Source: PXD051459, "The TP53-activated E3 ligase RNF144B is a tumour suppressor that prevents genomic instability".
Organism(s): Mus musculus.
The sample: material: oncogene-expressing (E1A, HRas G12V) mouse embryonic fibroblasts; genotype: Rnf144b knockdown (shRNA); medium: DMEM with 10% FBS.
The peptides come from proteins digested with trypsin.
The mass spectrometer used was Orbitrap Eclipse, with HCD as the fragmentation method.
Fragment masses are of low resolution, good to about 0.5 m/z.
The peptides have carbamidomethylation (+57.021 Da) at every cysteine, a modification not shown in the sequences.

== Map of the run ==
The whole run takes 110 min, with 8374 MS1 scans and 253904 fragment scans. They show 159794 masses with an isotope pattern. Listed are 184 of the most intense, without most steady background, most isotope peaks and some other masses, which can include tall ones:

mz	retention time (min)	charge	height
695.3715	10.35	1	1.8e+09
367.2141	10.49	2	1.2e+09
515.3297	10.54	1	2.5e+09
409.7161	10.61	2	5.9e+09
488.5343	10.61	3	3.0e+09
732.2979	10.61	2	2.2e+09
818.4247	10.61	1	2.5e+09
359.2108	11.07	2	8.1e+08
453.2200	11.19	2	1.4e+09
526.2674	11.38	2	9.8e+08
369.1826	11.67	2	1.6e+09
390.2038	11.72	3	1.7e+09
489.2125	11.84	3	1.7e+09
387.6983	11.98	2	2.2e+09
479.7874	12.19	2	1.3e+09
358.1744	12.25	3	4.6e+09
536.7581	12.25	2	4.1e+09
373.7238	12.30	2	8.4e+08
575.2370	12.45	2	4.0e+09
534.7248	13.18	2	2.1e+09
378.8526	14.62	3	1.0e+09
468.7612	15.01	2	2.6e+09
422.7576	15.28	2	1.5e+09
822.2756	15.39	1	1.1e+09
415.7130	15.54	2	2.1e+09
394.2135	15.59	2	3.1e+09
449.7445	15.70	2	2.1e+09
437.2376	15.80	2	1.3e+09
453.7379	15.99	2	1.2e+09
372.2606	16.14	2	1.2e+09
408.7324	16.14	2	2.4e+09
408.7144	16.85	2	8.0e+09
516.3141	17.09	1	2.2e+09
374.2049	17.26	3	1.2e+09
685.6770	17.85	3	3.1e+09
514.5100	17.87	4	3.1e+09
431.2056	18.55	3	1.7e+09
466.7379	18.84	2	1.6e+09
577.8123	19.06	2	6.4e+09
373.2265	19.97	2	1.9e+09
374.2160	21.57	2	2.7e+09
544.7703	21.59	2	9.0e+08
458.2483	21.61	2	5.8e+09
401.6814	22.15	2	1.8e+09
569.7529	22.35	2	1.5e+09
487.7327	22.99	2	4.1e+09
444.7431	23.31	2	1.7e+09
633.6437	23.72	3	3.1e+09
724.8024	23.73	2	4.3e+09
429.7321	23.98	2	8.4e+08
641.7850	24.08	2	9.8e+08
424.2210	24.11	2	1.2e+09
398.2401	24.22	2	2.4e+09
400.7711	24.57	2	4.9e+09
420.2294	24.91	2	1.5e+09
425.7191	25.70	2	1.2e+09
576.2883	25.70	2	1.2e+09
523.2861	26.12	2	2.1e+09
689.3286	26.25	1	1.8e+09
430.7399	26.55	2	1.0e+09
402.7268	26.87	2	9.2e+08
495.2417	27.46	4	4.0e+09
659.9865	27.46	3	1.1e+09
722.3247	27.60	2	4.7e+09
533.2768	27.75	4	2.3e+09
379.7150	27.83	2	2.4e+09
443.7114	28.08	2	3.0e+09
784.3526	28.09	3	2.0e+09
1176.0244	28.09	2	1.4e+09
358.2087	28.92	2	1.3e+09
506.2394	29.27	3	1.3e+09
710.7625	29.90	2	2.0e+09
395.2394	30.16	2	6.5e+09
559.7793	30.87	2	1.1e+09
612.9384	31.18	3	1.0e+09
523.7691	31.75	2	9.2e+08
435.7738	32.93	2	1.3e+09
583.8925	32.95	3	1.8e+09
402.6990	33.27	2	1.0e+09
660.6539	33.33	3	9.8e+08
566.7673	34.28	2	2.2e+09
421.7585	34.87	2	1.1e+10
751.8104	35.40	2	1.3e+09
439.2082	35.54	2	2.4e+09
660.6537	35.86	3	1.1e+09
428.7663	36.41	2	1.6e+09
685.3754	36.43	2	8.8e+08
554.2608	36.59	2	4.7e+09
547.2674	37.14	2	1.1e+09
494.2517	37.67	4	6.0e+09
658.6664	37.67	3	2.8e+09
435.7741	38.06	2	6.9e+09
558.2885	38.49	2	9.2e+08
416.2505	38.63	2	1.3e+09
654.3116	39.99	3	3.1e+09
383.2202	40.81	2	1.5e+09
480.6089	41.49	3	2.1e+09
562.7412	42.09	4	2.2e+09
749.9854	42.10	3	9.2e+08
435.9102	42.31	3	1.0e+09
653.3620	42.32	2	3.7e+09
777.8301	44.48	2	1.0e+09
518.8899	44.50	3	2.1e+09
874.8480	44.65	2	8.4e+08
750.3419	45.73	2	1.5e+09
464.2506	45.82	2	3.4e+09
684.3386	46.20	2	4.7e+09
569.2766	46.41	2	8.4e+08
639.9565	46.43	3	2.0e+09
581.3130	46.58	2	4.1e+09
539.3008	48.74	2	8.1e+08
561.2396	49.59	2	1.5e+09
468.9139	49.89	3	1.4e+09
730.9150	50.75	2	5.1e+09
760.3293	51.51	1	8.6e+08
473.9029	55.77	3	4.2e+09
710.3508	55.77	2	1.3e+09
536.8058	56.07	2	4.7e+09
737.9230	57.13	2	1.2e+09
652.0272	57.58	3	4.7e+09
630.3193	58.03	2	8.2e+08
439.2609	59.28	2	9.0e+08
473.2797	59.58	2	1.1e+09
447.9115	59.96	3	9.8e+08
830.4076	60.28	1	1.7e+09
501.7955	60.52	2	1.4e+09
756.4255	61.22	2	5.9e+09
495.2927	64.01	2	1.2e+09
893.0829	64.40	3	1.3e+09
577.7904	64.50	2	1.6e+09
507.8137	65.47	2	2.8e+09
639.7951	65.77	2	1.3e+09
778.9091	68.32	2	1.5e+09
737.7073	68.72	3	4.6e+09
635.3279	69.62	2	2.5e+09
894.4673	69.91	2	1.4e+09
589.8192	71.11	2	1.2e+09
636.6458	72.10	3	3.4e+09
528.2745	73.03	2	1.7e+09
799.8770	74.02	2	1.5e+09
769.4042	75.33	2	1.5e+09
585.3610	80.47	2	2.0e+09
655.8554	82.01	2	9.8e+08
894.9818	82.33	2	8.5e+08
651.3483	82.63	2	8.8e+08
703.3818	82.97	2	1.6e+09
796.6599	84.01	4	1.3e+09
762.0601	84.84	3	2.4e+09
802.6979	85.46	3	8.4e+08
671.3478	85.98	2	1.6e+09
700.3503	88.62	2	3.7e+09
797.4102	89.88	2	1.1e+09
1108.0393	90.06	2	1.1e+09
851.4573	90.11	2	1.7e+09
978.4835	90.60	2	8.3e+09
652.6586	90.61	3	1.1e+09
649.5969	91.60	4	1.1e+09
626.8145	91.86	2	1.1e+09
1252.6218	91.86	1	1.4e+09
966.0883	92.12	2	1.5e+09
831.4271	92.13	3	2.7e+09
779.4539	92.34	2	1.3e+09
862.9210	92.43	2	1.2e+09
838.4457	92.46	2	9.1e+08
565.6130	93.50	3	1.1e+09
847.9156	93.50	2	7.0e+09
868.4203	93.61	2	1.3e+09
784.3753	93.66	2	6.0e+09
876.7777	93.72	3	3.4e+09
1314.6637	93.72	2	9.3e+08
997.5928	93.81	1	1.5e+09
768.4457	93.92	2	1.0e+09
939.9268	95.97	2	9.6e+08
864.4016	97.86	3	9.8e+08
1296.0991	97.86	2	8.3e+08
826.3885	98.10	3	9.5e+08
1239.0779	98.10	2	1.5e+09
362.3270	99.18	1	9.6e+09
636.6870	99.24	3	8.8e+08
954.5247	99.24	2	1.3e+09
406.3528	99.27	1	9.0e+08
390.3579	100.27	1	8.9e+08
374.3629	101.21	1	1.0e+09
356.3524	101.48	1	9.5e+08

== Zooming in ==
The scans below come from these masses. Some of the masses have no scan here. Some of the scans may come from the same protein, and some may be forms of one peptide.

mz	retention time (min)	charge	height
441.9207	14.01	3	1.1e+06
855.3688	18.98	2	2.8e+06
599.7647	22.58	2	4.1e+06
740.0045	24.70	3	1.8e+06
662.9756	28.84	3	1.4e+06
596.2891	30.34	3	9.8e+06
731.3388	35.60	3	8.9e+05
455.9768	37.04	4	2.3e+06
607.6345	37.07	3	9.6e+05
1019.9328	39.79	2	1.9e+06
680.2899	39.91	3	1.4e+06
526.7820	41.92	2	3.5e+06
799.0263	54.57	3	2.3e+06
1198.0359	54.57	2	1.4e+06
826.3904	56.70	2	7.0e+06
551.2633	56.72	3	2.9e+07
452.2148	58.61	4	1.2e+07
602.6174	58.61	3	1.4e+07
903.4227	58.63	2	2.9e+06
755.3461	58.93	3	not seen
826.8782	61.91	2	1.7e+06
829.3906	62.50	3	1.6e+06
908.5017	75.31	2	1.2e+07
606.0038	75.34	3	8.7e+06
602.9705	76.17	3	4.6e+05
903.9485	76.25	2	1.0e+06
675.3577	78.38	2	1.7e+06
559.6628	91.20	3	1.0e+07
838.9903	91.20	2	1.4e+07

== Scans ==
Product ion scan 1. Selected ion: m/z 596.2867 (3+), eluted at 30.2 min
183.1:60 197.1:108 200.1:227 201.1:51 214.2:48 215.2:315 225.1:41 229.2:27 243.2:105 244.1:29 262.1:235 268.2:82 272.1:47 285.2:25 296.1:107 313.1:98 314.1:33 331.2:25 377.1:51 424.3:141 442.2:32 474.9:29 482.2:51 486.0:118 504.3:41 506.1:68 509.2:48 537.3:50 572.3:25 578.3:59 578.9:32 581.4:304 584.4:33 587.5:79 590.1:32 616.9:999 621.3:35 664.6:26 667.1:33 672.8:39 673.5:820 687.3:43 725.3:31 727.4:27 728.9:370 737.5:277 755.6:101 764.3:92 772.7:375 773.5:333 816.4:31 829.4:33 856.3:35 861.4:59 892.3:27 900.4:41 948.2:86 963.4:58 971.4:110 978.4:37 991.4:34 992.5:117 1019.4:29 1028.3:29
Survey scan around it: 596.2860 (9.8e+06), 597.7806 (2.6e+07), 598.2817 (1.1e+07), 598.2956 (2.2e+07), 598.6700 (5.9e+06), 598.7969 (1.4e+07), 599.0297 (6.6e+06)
Annotated peaks: y_11²⁺ = 616.9; y_12²⁺ = 673.5; y_14²⁺ = 772.7; a_2 = 215.2; y_10²⁺ = 581.4; y_13²⁺ = 737.5; y_2 = 262.1; b_4-H2O = 424.3; y_13-H2O³⁺ = 486.0; b_3-H2O = 296.1; b_2 = 243.2; y_14-NH3²⁺ or y_14-H2O²⁺ = 764.3; y_8 = 948.2; y_4 = 506.1; y_3 = 377.1; b_5-H2O = 537.3; b_2-H2O = 225.1; y_5 = 621.3; y_15²⁺ = 829.4; b_4 = 442.2; y_8²⁺ = 474.9
Peptide: ELAQIAGRPTEDEDDK
Estimated probability: 99%
Source protein: Protein phosphatase 1G (Ppm1g, Q61074)

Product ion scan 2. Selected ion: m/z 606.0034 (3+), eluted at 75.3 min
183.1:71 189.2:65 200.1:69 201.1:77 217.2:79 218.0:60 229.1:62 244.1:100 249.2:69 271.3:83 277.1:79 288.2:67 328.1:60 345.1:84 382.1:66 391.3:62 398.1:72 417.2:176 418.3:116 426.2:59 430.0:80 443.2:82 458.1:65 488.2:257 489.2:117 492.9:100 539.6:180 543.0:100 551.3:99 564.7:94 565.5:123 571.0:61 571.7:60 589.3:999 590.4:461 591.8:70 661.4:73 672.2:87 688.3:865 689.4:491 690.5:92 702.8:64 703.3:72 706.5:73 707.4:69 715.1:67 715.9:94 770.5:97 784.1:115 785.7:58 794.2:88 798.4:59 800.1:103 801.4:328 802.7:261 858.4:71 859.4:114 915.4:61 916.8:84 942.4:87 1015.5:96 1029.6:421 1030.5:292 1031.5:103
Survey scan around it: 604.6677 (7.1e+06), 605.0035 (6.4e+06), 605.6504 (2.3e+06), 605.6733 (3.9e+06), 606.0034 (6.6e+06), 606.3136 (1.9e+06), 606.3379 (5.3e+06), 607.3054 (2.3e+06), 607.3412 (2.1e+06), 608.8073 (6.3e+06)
Annotated peaks: y_6 or b_5 = 589.3; y_7 or b_6 = 688.3; b_10 = 1029.6; b_7 = 801.4; b_10 M+1 = 1030.5; y_5 = 488.2; y_4 = 417.2; b_16²⁺ = 800.1; y_11 = 1015.5; y_12²⁺ or b_11²⁺ = 564.7; b_4-H2O = 443.2; y_2-NH3 = 201.1; b_8 = 858.4; b_9²⁺ = 458.1; b_9 = 915.4; y_3-H2O = 328.1
Peptide: YPSLQVIGGNVVTAAQAK
Estimated probability: 99%
Source protein: Inosine-5'-monophosphate dehydrogenase 2 (Impdh2, P24547)

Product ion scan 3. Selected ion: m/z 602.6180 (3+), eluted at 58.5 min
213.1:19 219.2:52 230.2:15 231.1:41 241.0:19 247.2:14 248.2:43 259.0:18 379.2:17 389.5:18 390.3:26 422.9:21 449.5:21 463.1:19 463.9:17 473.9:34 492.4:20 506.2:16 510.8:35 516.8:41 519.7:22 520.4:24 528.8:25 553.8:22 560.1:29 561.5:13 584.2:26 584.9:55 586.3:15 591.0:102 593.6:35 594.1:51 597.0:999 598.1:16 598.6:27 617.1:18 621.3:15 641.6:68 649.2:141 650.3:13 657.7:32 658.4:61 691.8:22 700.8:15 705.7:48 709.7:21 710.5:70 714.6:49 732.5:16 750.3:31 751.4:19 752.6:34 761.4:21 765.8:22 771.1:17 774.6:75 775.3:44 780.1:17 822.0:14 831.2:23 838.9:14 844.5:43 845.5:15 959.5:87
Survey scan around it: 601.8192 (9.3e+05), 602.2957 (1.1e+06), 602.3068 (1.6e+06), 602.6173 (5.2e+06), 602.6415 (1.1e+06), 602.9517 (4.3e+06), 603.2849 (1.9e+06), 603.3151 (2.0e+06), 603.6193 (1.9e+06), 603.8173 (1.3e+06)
Annotated peaks: precursor-H2O³⁺ = 597.0; b_10-H2O²⁺ or b_10-NH3²⁺ = 649.2; y_12²⁺ = 774.6; y_10²⁺ = 641.6; y_2 = 248.2; y_6 = 750.3; b_8²⁺ = 528.8; y_6 M+1 = 751.4
Peptide: EEEHDRFLEEIMTK
Estimated probability: 99%
Source protein: Inosine-5'-monophosphate dehydrogenase 2 (Impdh2, P24547)

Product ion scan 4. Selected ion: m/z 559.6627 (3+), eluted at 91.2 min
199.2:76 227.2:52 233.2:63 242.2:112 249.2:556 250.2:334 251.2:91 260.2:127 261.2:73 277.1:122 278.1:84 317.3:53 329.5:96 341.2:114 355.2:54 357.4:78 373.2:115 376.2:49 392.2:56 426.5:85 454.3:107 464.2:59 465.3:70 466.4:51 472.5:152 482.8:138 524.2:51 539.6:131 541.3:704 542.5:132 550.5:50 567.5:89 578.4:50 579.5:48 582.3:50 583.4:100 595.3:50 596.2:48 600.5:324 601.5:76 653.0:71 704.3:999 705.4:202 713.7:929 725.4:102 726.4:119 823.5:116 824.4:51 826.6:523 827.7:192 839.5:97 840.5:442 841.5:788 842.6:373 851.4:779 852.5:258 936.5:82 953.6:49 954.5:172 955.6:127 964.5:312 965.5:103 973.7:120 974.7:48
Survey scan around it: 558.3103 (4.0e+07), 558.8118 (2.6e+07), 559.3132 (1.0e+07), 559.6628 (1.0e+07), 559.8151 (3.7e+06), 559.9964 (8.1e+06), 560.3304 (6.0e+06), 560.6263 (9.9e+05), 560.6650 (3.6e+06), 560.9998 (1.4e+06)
Annotated peaks: b_6 = 704.3; b_7 = 851.4; b_5 = 541.3; y_7 = 826.6; y_5 = 600.5; b_8 = 964.5; b_7 M+1 = 852.5; b_6 M+1 = 705.4; y_7 M+1 = 827.7; y_4 = 472.5; b_8²⁺ = 482.8; b_5 M+1 = 542.5; b_9²⁺ = 539.6; y_2 = 260.2; y_8 = 973.7; y_3 = 373.2; y_2-H2O = 242.2; y_4-H2O = 454.3; b_8 M+1 = 965.5; y_5-NH3 = 583.4; b_7²⁺ = 426.5; y_6²⁺ = 357.4; y_5 M+1 = 601.5; b_11²⁺ = 653.0; y_3-H2O = 355.2; b_5-NH3 = 524.2; y_5-H2O = 582.3; y_8 M+1 = 974.7
Peptide: RTAPDYFLLQVLLK
Estimated probability: 99%
Source protein: SUMO-activating enzyme subunit 1 (Sae1, Q9R1T2)

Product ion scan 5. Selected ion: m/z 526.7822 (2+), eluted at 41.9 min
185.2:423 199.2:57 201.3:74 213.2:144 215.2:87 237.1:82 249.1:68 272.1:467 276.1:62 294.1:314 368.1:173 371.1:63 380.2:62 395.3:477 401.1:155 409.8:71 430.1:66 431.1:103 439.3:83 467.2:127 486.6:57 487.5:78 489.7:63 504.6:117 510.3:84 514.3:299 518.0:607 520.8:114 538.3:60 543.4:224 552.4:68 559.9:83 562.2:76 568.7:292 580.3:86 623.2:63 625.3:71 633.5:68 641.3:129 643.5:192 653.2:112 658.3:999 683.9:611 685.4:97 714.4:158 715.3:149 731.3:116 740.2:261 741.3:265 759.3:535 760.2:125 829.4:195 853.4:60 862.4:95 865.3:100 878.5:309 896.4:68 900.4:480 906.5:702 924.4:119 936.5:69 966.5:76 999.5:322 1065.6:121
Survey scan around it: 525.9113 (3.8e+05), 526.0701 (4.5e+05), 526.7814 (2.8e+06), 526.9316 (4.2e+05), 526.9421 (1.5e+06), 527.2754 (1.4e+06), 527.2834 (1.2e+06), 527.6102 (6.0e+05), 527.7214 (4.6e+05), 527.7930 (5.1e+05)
Annotated peaks: b_5 = 658.3; b_7 = 906.5; precursor-H2O²⁺ = 518.0; b_6 = 759.3; y_3 = 395.3; b_4²⁺ = 272.1; y_2 = 294.1; b_6-H2O = 741.3; b_4 = 543.4; b_5-NH3 = 641.3; b_6 M+1 = 760.2; y_4 = 510.3; y_7 = 896.4; b_3 = 430.1; y_5 = 623.2; y_2-H2O = 276.1; b_6²⁺ = 380.2
Peptide: RCLLDTFK
Estimated probability: 99%
Source protein: Integrin-linked kinase-associated serine/threonine phosphatase 2C (Ilkap, Q8R0F6)

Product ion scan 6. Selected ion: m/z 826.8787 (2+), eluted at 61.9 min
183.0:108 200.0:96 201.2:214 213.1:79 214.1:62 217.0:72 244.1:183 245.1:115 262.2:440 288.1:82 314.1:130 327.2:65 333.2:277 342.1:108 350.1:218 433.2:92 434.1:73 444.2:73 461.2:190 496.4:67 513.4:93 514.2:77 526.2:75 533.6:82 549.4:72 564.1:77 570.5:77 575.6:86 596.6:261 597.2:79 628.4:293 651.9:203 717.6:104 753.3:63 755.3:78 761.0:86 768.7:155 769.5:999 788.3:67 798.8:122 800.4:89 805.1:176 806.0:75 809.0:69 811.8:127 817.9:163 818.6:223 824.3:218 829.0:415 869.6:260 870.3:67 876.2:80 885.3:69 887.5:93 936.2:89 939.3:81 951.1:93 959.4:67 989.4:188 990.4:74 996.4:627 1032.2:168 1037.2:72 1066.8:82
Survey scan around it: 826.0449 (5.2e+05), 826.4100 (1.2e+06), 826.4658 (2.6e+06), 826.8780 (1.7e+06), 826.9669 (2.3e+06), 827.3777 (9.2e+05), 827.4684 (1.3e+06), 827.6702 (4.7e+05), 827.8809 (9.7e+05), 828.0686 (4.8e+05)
Annotated peaks: y_8 = 996.4; b_2 = 262.2; b_3 = 333.2; y_6 = 824.3; b_4 = 461.2; b_9 = 989.4; b_2-H2O = 244.1; precursor-H2O²⁺ = 817.9; a_4 = 433.2; y_2 = 288.1; y_7 = 939.3; b_9 M+1 = 990.4; b_4-NH3 = 444.2; y_4 = 549.4; y_13²⁺ = 753.3
Peptide: FNAQPVGDCDFNIR
Estimated probability: 99%
Source protein: mRNA-capping enzyme (Rngtt, O55236)

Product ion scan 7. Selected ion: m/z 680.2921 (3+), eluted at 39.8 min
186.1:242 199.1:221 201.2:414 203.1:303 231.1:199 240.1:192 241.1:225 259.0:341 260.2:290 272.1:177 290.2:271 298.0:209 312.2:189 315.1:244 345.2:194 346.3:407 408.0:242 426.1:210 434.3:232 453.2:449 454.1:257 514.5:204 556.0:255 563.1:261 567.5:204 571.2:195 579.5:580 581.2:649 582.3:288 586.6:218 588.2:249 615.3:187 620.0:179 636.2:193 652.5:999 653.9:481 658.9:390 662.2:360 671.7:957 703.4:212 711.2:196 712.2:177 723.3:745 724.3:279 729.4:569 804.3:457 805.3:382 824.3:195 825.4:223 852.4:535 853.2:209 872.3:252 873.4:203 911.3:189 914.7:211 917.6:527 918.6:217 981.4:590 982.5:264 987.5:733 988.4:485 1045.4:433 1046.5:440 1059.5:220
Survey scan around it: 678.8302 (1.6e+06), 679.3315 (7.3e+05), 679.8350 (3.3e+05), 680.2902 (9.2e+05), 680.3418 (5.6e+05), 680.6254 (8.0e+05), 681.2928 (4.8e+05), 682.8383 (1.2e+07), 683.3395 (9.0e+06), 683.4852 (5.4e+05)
Annotated peaks: y_5 = 652.5; y_6 = 723.3; y_4 = 581.2; y_8 = 981.4; b_10 = 729.4; y_7 = 852.4; y_3 = 453.2; b_15²⁺ = 658.9; b_2 = 259.0; y_4 M+1 = 582.3; y_6 M+1 = 724.3; y_2 = 290.2; y_8 M+1 = 982.5; y_9²⁺ = 556.0; b_2-H2O = 241.1; b_5-H2O = 426.1; y_7 M+1 = 853.2; a_2 = 231.1; b_10-H2O = 711.2; b_11-H2O = 824.3; b_8 = 615.3; y_2-H2O = 272.1
Peptide: EEAGGGGGGGISEEEAAQYDR
Estimated probability: 99%
Source protein: SUMO-activating enzyme subunit 1 (Sae1, Q9R1T2)

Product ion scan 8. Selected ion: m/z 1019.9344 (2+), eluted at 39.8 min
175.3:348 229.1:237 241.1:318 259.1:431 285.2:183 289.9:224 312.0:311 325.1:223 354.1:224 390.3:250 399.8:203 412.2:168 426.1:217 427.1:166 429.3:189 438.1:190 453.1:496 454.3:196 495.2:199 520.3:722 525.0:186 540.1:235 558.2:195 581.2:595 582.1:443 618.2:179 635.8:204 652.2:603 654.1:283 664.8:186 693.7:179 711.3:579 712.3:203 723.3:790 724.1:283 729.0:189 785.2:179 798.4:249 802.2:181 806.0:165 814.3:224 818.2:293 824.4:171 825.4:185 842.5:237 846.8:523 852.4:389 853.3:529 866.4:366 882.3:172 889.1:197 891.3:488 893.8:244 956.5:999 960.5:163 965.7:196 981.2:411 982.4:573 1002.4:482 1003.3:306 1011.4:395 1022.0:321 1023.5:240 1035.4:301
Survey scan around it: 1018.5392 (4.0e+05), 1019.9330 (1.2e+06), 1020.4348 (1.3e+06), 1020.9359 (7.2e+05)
The same neutral mass as scan 7, in a different charge state and at about the same time. Recurring here: that scan's b_2, y_3, y_4, y_5, y_6, y_7 and y_8.
Annotated peaks: y_6 = 723.3; y_5 = 652.2; y_4 = 581.2; b_10-H2O = 711.3; y_3 = 453.1; y_19²⁺ = 891.3; b_2 = 259.1; y_8 = 981.2; y_7 = 852.4; b_2-H2O = 241.1; b_3-H2O = 312.0; b_9-H2O = 654.1; y_16²⁺ = 798.4; b_11 = 842.5; b_7-H2O = 540.1; a_11 = 814.3; b_5-H2O = 426.1; b_10-H2O M+1 = 712.3; y_3 M+1 = 454.3; b_7 = 558.2
Peptide: EEAGGGGGGGISEEEAAQYDR
Estimated probability: 99%
Source protein: SUMO-activating enzyme subunit 1 (Sae1, Q9R1T2)

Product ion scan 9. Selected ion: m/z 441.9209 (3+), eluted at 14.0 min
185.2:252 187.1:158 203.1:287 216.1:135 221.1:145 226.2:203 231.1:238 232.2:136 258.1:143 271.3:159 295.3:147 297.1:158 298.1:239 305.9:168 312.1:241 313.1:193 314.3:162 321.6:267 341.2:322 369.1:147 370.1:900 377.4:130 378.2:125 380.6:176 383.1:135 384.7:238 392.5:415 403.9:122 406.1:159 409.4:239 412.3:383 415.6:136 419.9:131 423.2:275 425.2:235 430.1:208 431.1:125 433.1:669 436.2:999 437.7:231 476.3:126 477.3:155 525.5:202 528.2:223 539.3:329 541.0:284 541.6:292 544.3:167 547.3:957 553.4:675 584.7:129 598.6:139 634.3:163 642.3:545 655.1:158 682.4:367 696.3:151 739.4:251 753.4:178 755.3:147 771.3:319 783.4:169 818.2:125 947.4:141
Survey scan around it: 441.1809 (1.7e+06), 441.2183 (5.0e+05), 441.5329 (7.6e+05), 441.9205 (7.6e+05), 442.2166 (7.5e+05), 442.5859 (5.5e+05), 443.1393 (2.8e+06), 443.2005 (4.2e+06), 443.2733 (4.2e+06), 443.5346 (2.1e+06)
Annotated peaks: precursor-H2O³⁺ = 436.2; b_5 = 553.4; y_5 = 642.3; b_7²⁺ = 392.5; a_4 = 412.3; b_6 = 682.4; b_3 = 341.2; y_6 = 771.3; y_3-NH3 or b_4-NH3 = 423.2; y_5²⁺ = 321.6; y_2 = 312.1; b_7 = 783.4; y_4²⁺ = 271.3
Peptide: RAIVLETTQHR
Estimated probability: 99%
Source protein: Fractalkine (Cx3cl1, O35188)

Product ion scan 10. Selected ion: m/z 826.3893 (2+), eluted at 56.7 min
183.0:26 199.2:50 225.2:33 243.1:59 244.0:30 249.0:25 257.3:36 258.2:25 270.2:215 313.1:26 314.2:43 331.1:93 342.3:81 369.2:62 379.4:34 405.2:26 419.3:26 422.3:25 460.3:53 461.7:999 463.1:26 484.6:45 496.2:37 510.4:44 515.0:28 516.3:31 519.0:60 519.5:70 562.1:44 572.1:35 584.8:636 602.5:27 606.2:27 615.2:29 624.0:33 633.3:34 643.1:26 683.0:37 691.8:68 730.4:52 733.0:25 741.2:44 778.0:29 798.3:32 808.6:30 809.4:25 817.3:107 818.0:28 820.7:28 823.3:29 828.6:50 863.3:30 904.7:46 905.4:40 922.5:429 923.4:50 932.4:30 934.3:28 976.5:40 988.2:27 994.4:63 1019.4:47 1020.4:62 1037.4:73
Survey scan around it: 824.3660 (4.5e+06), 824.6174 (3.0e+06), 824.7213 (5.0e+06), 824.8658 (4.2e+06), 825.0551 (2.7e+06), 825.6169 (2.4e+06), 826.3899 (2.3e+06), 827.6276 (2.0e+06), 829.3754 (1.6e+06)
Annotated peaks: y_7²⁺ = 461.7; y_9²⁺ = 584.8; y_7 = 922.5; b_3 = 270.2; precursor-H2O²⁺ = 817.3; y_2 = 331.1; y_8 = 1037.4; b_4 = 369.2; y_8-NH3 = 1020.4; y_3 = 460.3; b_7 = 730.4; y_7 M+1 = 923.4; y_8-H2O = 1019.4; y_2-NH3 = 314.2; y_7-NH3 = 905.4
Peptide: GLVVDMN[Deamidated]GFEEERR
Estimated probability: 99%
Source protein: Alanine--tRNA ligase, cytoplasmic (Aars1, Q8BGQ7)

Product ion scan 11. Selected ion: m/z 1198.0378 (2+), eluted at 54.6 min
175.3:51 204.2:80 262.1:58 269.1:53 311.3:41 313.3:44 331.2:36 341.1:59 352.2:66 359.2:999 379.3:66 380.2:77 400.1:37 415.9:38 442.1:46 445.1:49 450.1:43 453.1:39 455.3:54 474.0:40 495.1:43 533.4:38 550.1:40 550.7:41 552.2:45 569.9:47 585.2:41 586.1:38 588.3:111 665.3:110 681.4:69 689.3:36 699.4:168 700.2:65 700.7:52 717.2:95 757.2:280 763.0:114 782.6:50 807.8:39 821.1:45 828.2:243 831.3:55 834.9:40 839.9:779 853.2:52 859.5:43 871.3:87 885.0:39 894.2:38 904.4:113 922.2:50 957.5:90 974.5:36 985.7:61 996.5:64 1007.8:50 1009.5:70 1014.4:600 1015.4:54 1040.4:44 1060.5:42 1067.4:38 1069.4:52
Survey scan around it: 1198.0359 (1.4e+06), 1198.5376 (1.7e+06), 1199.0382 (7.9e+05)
Annotated peaks: y_3 = 359.2; y_17²⁺ = 839.9; y_10 = 1014.4; y_7 = 757.2; y_8 = 828.2; b_8-H2O = 699.4; y_15²⁺ = 763.0; y_18²⁺ = 904.4; b_7 = 588.3; b_8 = 717.2; y_9 = 957.5; b_10 = 871.3; y_10-H2O = 996.5; y_3-H2O = 341.1; y_2 = 262.1; y_10 M+1 = 1015.4; b_6-H2O = 455.3; b_10-H2O = 853.2; a_6 = 445.1; y_5-H2O = 585.2; a_8 = 689.3
Peptide: SGIGTGDEPGPQGLN[Deamidated]GEAGPEDPSR
Estimated probability: 98%
Source protein: Protein phosphatase 1G (Ppm1g, Q61074)

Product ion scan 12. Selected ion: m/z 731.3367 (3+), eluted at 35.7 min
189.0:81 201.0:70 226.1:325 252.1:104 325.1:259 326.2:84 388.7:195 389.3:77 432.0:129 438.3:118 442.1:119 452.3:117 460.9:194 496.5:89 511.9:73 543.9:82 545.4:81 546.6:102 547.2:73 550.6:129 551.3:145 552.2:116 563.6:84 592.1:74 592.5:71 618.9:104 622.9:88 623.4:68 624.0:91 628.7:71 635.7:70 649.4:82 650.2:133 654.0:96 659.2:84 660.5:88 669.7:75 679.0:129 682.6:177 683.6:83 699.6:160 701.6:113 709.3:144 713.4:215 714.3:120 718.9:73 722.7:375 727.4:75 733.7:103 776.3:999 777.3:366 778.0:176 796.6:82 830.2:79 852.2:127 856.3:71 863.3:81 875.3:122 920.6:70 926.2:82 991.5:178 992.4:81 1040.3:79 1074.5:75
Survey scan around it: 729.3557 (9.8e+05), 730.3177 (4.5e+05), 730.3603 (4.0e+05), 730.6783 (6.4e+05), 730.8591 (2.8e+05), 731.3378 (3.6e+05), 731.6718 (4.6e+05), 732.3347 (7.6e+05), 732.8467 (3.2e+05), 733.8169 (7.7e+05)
Annotated peaks: y_6 = 776.3; y_6 M+1 = 777.3; y_6²⁺ = 388.7; b_9²⁺ = 460.9; b_10 = 991.5; b_14²⁺ = 709.3; y_7 = 875.3; y_7²⁺ = 438.3; b_4 = 452.3; b_2 = 252.1; b_11²⁺ = 546.6; b_10²⁺ = 496.5; b_13²⁺ or b_6-H2O = 659.2; b_8 = 863.3; b_10 M+1 = 992.4; b_11-H2O = 1074.5; y_4 = 592.1
Peptide: NHLSPQEGGATPQVPSPCCR
Estimated probability: 99%
Source protein: Sentrin-specific protease 3 (Senp3, Q9EP97)

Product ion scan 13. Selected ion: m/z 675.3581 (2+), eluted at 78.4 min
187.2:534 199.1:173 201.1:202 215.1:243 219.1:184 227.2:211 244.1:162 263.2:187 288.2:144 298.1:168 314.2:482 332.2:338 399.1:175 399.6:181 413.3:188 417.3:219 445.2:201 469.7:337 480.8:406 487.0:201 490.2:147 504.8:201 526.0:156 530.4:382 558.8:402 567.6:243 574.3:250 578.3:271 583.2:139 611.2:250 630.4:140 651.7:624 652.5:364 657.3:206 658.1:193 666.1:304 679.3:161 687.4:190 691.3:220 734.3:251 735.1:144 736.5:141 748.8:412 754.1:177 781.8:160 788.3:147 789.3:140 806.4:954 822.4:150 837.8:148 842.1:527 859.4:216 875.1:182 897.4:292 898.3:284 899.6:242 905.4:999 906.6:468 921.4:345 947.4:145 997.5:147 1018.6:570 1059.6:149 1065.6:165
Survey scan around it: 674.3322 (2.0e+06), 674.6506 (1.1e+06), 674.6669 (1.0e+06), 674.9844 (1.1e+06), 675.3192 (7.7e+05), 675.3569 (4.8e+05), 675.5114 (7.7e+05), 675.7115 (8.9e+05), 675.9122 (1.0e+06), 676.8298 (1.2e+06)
Annotated peaks: y_8 = 905.4; y_7 = 806.4; y_9 = 1018.6; b_3-H2O = 314.2; y_8 M+1 = 906.6; b_3 = 332.2; precursor-H2O²⁺ = 666.1; y_5 = 578.3; y_6 = 691.3; a_4 = 417.3; b_2-H2O = 201.1; b_4 = 445.2; b_2 = 219.1; y_2-H2O = 244.1
Peptide: MSLLVDLTNTSR
Estimated probability: 99%
Source protein: mRNA-capping enzyme (Rngtt, O55236)

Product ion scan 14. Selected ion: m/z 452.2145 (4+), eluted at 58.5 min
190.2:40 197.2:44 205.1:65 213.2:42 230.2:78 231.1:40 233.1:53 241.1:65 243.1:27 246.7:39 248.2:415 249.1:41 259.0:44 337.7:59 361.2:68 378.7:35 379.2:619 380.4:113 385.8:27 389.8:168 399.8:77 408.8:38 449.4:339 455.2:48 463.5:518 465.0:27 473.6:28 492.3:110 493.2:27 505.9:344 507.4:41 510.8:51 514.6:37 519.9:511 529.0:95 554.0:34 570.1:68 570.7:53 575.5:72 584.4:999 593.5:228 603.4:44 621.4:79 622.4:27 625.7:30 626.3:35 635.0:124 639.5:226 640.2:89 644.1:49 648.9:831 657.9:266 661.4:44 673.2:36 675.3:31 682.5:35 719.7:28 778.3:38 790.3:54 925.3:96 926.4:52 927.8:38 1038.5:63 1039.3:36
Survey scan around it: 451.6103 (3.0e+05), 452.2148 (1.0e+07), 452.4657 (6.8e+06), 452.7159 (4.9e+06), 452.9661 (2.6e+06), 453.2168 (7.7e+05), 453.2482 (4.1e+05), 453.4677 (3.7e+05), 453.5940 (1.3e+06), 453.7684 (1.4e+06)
Annotated peaks: b_10-H2O²⁺ = 648.9; y_3 = 379.2; b_8-H2O²⁺ = 519.9; y_2 = 248.2; y_8²⁺ = 505.9; b_10²⁺ = 657.9; b_9²⁺ = 593.5; y_9³⁺ or b_6-H2O²⁺ = 389.8; y_3 M+1 = 380.4; y_4 = 492.3; b_7-H2O = 925.3; b_8²⁺ = 529.0; b_5 = 640.2; y_5 = 621.4; y_2-H2O = 230.2; y_3-H2O = 361.2; b_2-H2O = 241.1; b_8-H2O = 1038.5; b_2 = 259.0; y_5-H2O = 603.4; y_4²⁺ = 246.7; b_6-H2O = 778.3; b_8-H2O M+1 = 1039.3; y_4 M+1 = 493.2; y_5 M+1 = 622.4
Peptide: EEEHDRFLEEIMTK
Estimated probability: 99%
Source protein: Inosine-5'-monophosphate dehydrogenase 2 (Impdh2, P24547)

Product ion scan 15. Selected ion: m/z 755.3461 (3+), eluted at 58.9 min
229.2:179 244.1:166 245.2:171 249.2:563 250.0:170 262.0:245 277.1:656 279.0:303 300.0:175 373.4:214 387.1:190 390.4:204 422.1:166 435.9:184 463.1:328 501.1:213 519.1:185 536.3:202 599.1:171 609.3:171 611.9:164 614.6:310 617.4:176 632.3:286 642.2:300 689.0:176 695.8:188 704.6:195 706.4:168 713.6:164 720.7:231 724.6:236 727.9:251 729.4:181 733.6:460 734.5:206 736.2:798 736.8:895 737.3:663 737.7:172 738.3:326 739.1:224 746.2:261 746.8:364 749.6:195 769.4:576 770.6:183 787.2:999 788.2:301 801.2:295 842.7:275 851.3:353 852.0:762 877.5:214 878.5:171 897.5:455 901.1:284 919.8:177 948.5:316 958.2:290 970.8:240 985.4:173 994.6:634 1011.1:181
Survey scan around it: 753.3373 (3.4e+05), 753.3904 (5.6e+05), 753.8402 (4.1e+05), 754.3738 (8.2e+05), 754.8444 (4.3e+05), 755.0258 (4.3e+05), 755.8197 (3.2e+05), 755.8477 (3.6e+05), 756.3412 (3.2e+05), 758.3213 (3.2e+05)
Annotated peaks: y_13²⁺ = 787.2; y_12²⁺ = 736.8; b_2 = 277.1; y_6 = 769.4; a_2 = 249.2; y_7 = 897.5; y_14²⁺ = 851.3; b_4 = 463.1; y_10²⁺ = 614.6; y_5 = 632.3; y_15²⁺ = 901.1; y_2 = 262.0; y_6 M+1 = 770.6; b_11-H2O²⁺ = 617.4; y_2-NH3 = 245.2
Peptide: FEADVETPFQSDQHLEQSR as its M+1 isotope
Estimated probability: 95%
Source protein: CDK5 regulatory subunit-associated protein 2 (Cdk5rap2, Q8K389)

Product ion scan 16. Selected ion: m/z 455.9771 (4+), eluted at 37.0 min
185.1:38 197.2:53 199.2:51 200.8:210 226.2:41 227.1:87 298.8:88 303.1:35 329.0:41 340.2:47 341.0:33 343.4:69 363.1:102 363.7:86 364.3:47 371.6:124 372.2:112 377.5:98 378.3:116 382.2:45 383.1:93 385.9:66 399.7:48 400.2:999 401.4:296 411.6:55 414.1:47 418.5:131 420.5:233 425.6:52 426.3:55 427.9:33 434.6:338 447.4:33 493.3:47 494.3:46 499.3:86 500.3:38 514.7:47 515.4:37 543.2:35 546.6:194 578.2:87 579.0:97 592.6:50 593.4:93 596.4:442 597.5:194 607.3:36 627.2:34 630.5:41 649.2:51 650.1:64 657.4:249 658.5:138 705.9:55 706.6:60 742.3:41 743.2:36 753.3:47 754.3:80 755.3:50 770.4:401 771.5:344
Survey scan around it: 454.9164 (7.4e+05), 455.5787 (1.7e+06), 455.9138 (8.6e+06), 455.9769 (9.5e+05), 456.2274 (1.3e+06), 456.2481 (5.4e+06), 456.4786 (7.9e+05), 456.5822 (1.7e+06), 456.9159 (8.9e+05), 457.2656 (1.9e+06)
Annotated peaks: b_11²⁺ = 596.4; y_13²⁺ = 770.4; y_14³⁺ = 546.6; y_15³⁺ = 579.0; y_12²⁺ = 705.9; y_4 = 493.3; y_5 = 630.5; b_2 = 185.1
Peptide: SPPELIGVHCTHGFNR
Estimated probability: 99%
Source protein: mRNA-capping enzyme (Rngtt, O55236)

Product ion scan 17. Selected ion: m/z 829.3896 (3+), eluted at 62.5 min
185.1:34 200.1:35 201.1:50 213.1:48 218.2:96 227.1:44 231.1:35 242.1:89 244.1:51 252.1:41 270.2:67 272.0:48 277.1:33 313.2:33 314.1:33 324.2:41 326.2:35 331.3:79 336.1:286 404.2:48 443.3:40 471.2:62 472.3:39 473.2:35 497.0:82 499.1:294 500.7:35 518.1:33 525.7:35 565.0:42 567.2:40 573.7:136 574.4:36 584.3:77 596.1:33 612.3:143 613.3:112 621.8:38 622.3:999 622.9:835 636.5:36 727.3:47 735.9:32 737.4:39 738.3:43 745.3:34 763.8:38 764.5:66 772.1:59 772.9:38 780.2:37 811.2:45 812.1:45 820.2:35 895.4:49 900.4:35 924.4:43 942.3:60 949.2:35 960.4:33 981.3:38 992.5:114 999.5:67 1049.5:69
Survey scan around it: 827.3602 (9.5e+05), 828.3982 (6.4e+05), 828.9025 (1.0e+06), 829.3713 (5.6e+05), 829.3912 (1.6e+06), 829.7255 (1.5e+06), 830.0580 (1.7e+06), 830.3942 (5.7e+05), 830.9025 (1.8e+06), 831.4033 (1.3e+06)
Annotated peaks: y_12²⁺ or b_12²⁺ = 622.3; b_6-H2O = 612.3; y_11²⁺ = 573.7; y_9 = 992.5; y_9²⁺ = 497.0; y_10 = 1049.5; y_8 = 895.4; b_2-H2O = 213.1; y_2 = 272.0; y_6 = 737.4; y_15²⁺ = 763.8; b_2 = 231.1; y_17²⁺ = 900.4; b_9 = 960.4
Peptide: ETIQGTGSWGPEPPGPGTTYSNPR
Estimated probability: 99%
Source protein: Sentrin-specific protease 3 (Senp3, Q9EP97)

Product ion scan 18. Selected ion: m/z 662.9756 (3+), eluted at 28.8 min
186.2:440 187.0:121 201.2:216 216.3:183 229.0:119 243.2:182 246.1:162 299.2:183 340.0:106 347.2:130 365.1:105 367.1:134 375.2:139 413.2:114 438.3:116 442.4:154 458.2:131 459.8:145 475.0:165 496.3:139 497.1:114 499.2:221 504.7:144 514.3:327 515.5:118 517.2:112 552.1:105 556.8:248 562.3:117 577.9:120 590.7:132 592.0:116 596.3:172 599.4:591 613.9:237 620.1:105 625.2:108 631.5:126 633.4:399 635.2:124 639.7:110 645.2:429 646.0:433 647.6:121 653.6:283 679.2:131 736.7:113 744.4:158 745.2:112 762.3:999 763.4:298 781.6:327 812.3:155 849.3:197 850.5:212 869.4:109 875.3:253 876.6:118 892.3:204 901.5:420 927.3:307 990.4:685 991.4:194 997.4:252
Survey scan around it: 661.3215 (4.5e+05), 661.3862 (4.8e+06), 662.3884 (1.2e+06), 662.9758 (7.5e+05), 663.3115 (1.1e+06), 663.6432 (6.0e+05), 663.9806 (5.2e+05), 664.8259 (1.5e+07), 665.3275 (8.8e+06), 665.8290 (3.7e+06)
Annotated peaks: y_6 = 762.3; y_8 = 990.4; b_2 = 186.2; y_16²⁺ = 901.5; y_5 = 633.4; b_8 = 781.6; y_7 = 875.3; b_10 = 997.4; b_11²⁺ = 556.8; b_10²⁺ = 499.2; y_8 M+1 = 991.4; y_2 = 246.1; y_3 = 375.2
Peptide: GKPGPDTQSEDIEEEEVK
Estimated probability: 99%
Source protein: MKIAA0187 protein (Bms1, Q6ZQH0)

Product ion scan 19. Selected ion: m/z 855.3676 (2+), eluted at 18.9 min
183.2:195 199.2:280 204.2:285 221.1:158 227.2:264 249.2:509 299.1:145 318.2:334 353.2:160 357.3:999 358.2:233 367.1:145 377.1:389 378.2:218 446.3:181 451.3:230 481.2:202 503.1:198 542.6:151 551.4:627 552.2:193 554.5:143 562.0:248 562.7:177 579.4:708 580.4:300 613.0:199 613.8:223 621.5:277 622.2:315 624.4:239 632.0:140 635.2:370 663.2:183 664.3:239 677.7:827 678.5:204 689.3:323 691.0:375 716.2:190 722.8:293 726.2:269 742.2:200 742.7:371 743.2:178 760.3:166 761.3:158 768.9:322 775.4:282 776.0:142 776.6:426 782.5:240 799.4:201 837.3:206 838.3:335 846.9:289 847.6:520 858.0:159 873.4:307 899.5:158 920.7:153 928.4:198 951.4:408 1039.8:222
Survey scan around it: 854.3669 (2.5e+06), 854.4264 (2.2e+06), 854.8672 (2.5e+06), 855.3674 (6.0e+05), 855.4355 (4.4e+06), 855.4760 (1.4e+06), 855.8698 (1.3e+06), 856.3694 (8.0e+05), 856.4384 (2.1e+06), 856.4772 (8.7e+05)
Annotated peaks: b_2 = 249.2; b_3 = 377.1; y_4 = 318.2; y_8 = 689.3; y_10 = 873.4; y_2 = 204.2; b_16²⁺ = 782.5; b_7 = 837.3; y_5 = 446.3; y_9 = 760.3; a_2 = 221.1
Peptide: [Gln->pyro-Glu]-QHQGQCDLAGEGQGGGK
Estimated probability: 99%
Source protein: Elongation factor-like GTPase 1 (Efl1, Q8C0D5)

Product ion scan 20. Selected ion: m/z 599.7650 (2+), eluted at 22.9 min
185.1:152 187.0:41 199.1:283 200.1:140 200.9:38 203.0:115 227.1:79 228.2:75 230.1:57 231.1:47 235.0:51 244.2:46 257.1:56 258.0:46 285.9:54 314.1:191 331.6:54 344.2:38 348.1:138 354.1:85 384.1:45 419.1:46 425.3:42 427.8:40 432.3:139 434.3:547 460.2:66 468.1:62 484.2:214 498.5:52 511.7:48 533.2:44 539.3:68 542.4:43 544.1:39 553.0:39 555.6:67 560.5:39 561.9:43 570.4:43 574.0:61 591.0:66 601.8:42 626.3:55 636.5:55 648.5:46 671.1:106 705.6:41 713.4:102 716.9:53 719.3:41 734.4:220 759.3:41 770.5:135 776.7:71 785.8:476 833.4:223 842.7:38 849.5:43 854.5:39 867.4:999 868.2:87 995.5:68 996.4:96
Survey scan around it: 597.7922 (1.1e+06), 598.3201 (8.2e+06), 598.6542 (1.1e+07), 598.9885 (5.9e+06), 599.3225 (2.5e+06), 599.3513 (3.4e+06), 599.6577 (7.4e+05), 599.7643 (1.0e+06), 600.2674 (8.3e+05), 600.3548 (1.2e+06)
Annotated peaks: y_9 = 867.4; y_9²⁺ = 434.3; b_3-H2O = 314.1; b_2-H2O = 185.1; y_8 = 770.5; b_2 = 203.0; y_7 = 713.4; y_10 = 996.4; y_9 M+1 = 868.2; y_5 = 539.3; y_6 = 626.3; y_9-H2O = 849.5
Peptide: DSEPGSSASFSK
Estimated probability: 99%
Source protein: mRNA-capping enzyme (Rngtt, O55236)

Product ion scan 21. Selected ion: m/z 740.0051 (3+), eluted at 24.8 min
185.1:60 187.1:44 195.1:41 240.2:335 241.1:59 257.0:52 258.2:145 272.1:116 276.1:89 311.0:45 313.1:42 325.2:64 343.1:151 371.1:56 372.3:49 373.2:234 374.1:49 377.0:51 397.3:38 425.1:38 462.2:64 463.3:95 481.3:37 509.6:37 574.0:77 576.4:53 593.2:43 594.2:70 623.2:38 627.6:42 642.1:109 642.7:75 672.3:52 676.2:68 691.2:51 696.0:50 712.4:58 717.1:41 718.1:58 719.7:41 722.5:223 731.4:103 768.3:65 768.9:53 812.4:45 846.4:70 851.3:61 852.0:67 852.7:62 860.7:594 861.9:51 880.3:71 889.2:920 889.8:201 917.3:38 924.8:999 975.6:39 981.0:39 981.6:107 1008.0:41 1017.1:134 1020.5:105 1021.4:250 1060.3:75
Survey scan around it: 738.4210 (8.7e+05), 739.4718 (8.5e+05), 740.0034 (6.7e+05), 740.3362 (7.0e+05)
Annotated peaks: y_17²⁺ = 924.8; y_16²⁺ = 889.2; y_15²⁺ = 860.7; b_3-H2O = 240.2; y_3 = 373.2; a_4 = 343.1; b_3 = 258.2; y_2 = 276.1; y_7 = 846.4; b_4 = 371.1; y_3 M+1 = 374.1; b_2 = 187.1; y_18²⁺ = 981.0; y_8 = 975.6; b_6-H2O = 481.3
Peptide: VSALAGPSSDDENEEESKPEK
Estimated probability: 99%
Source protein: E3 ubiquitin-protein ligase HECTD1 (Hectd1, Q69ZR2)

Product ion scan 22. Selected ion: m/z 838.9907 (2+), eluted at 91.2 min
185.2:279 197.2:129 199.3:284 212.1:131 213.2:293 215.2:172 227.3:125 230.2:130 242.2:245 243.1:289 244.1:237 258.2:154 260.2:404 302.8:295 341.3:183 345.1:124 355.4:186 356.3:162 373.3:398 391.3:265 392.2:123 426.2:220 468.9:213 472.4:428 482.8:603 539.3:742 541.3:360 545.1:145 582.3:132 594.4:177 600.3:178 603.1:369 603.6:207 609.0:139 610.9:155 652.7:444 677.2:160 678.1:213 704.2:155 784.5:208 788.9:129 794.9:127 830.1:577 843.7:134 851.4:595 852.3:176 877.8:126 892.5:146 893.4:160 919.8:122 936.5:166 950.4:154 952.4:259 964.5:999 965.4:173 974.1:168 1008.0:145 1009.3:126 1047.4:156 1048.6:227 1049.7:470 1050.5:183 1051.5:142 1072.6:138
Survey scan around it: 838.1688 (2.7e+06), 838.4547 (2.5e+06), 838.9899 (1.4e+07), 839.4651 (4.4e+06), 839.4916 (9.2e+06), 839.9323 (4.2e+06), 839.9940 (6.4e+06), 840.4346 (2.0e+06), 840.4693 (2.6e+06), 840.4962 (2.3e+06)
The same neutral mass as scan 4, at another charge and at about the same time. The peaks in common include that scan's b_7, b_8, b_8²⁺, b_9²⁺, y_2, y_3, y_4 and y_5.
Annotated peaks: b_8 = 964.5; b_9²⁺ = 539.3; b_8²⁺ = 482.8; b_7 = 851.4; precursor-H2O²⁺ = 830.1; y_4 = 472.4; y_2 = 260.2; y_3 = 373.3; b_5 = 541.3; y_2-NH3 = 243.1; y_2-H2O = 242.2; b_4 = 426.2; y_3-H2O = 355.4; y_5 = 600.3; b_7 M+1 = 852.3; b_8 M+1 = 965.4; a_8 = 936.5; b_6 = 704.2; b_2 = 258.2; a_2 = 230.2
Peptide: RTAPDYFLLQVLLK
Estimated probability: 99%
Source protein: SUMO-activating enzyme subunit 1 (Sae1, Q9R1T2)

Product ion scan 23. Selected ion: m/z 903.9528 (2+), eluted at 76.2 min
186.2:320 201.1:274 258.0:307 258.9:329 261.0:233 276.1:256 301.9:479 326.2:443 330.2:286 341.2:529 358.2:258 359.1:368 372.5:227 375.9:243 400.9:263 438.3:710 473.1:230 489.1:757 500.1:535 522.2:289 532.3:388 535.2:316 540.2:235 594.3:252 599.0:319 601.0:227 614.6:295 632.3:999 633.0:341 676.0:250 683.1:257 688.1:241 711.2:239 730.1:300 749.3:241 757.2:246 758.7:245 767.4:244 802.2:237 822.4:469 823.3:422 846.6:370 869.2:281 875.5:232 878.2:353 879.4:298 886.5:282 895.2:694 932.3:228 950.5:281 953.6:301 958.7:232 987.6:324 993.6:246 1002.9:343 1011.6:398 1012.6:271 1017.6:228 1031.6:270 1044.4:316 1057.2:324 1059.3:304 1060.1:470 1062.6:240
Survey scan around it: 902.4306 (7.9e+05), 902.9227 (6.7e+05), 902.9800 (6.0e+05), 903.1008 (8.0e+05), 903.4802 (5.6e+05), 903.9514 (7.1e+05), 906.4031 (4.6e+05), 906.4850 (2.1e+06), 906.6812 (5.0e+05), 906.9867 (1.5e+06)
Annotated peaks: y_6 = 632.3; b_4 = 489.1; y_4 = 438.3; precursor-H2O²⁺ = 895.2; y_3 = 341.2; y_15²⁺ = 822.4; b_9 = 1044.4; y_5 = 535.2; b_7 = 802.2; b_2 = 261.0
Peptide: YPLDPDTELMPPPPPK
Estimated probability: 98%
Source protein: mRNA-capping enzyme (Rngtt, O55236)

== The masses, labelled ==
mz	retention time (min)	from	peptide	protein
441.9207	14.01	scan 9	RAIVLETTQHR	Cx3cl1
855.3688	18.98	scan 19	[Gln->pyro-Glu]-QHQGQCDLAGEGQGGGK	Efl1
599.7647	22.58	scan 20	DSEPGSSASFSK	Rngtt
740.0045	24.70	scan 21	VSALAGPSSDDENEEESKPEK	Hectd1
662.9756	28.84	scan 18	GKPGPDTQSEDIEEEEVK	Bms1
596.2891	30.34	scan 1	ELAQIAGRPTEDEDDK	Ppm1g
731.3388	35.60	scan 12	NHLSPQEGGATPQVPSPCCR	Senp3
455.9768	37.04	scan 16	SPPELIGVHCTHGFNR	Rngtt
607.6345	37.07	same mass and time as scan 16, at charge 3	SPPELIGVHCTHGFNR	Rngtt
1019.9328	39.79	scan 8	EEAGGGGGGGISEEEAAQYDR	Sae1
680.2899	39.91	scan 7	EEAGGGGGGGISEEEAAQYDR	Sae1
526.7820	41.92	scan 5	RCLLDTFK	Ilkap
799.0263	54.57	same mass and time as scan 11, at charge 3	SGIGTGDEPGPQGLN[Deamidated]GEAGPEDPSR	Ppm1g
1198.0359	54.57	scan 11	SGIGTGDEPGPQGLN[Deamidated]GEAGPEDPSR	Ppm1g
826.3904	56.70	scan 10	GLVVDMN[Deamidated]GFEEERR	Aars1
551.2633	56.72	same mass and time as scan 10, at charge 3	GLVVDMN[Deamidated]GFEEERR	Aars1
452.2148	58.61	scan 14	EEEHDRFLEEIMTK	Impdh2
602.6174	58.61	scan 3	EEEHDRFLEEIMTK	Impdh2
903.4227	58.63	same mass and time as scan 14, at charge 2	EEEHDRFLEEIMTK	Impdh2
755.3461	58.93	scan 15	FEADVETPFQSDQHLEQSR as its M+1 isotope	Cdk5rap2
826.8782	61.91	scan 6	FNAQPVGDCDFNIR	Rngtt
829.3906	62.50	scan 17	ETIQGTGSWGPEPPGPGTTYSNPR	Senp3
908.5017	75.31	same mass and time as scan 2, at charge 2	YPSLQVIGGNVVTAAQAK	Impdh2
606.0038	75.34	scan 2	YPSLQVIGGNVVTAAQAK	Impdh2
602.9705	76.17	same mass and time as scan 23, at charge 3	YPLDPDTELMPPPPPK	Rngtt
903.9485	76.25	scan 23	YPLDPDTELMPPPPPK	Rngtt
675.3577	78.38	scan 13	MSLLVDLTNTSR	Rngtt
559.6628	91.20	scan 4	RTAPDYFLLQVLLK	Sae1
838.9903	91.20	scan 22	RTAPDYFLLQVLLK	Sae1

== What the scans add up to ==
- Scans 1 and 11: 2 peptides of Protein phosphatase 1G (Ppm1g, Q61074). These scans cover residues 113-128 and 173-197 of its 542 residues.
- Scans 2, 3 and 14: 2 peptides of Inosine-5'-monophosphate dehydrogenase 2 (Impdh2, P24547). These scans cover residues 168-181 and 294-311 of its 514 residues.
- Scans 4, 7, 8 and 22: 2 peptides of SUMO-activating enzyme subunit 1 (Sae1, Q9R1T2). These scans cover residues 5-25 and 239-252 of its 350 residues.
- Scans 6, 13, 16, 20 and 23: 5 peptides of mRNA-capping enzyme (Rngtt, O55236). These scans cover residues 61-72, 117-132, 209-220, 367-380 and 576-591 of its 597 residues.
- Scans 12 and 17: 2 peptides of Sentrin-specific protease 3 (Senp3, Q9EP97). These scans cover residues 3-26 and 160-179 of its 568 residues.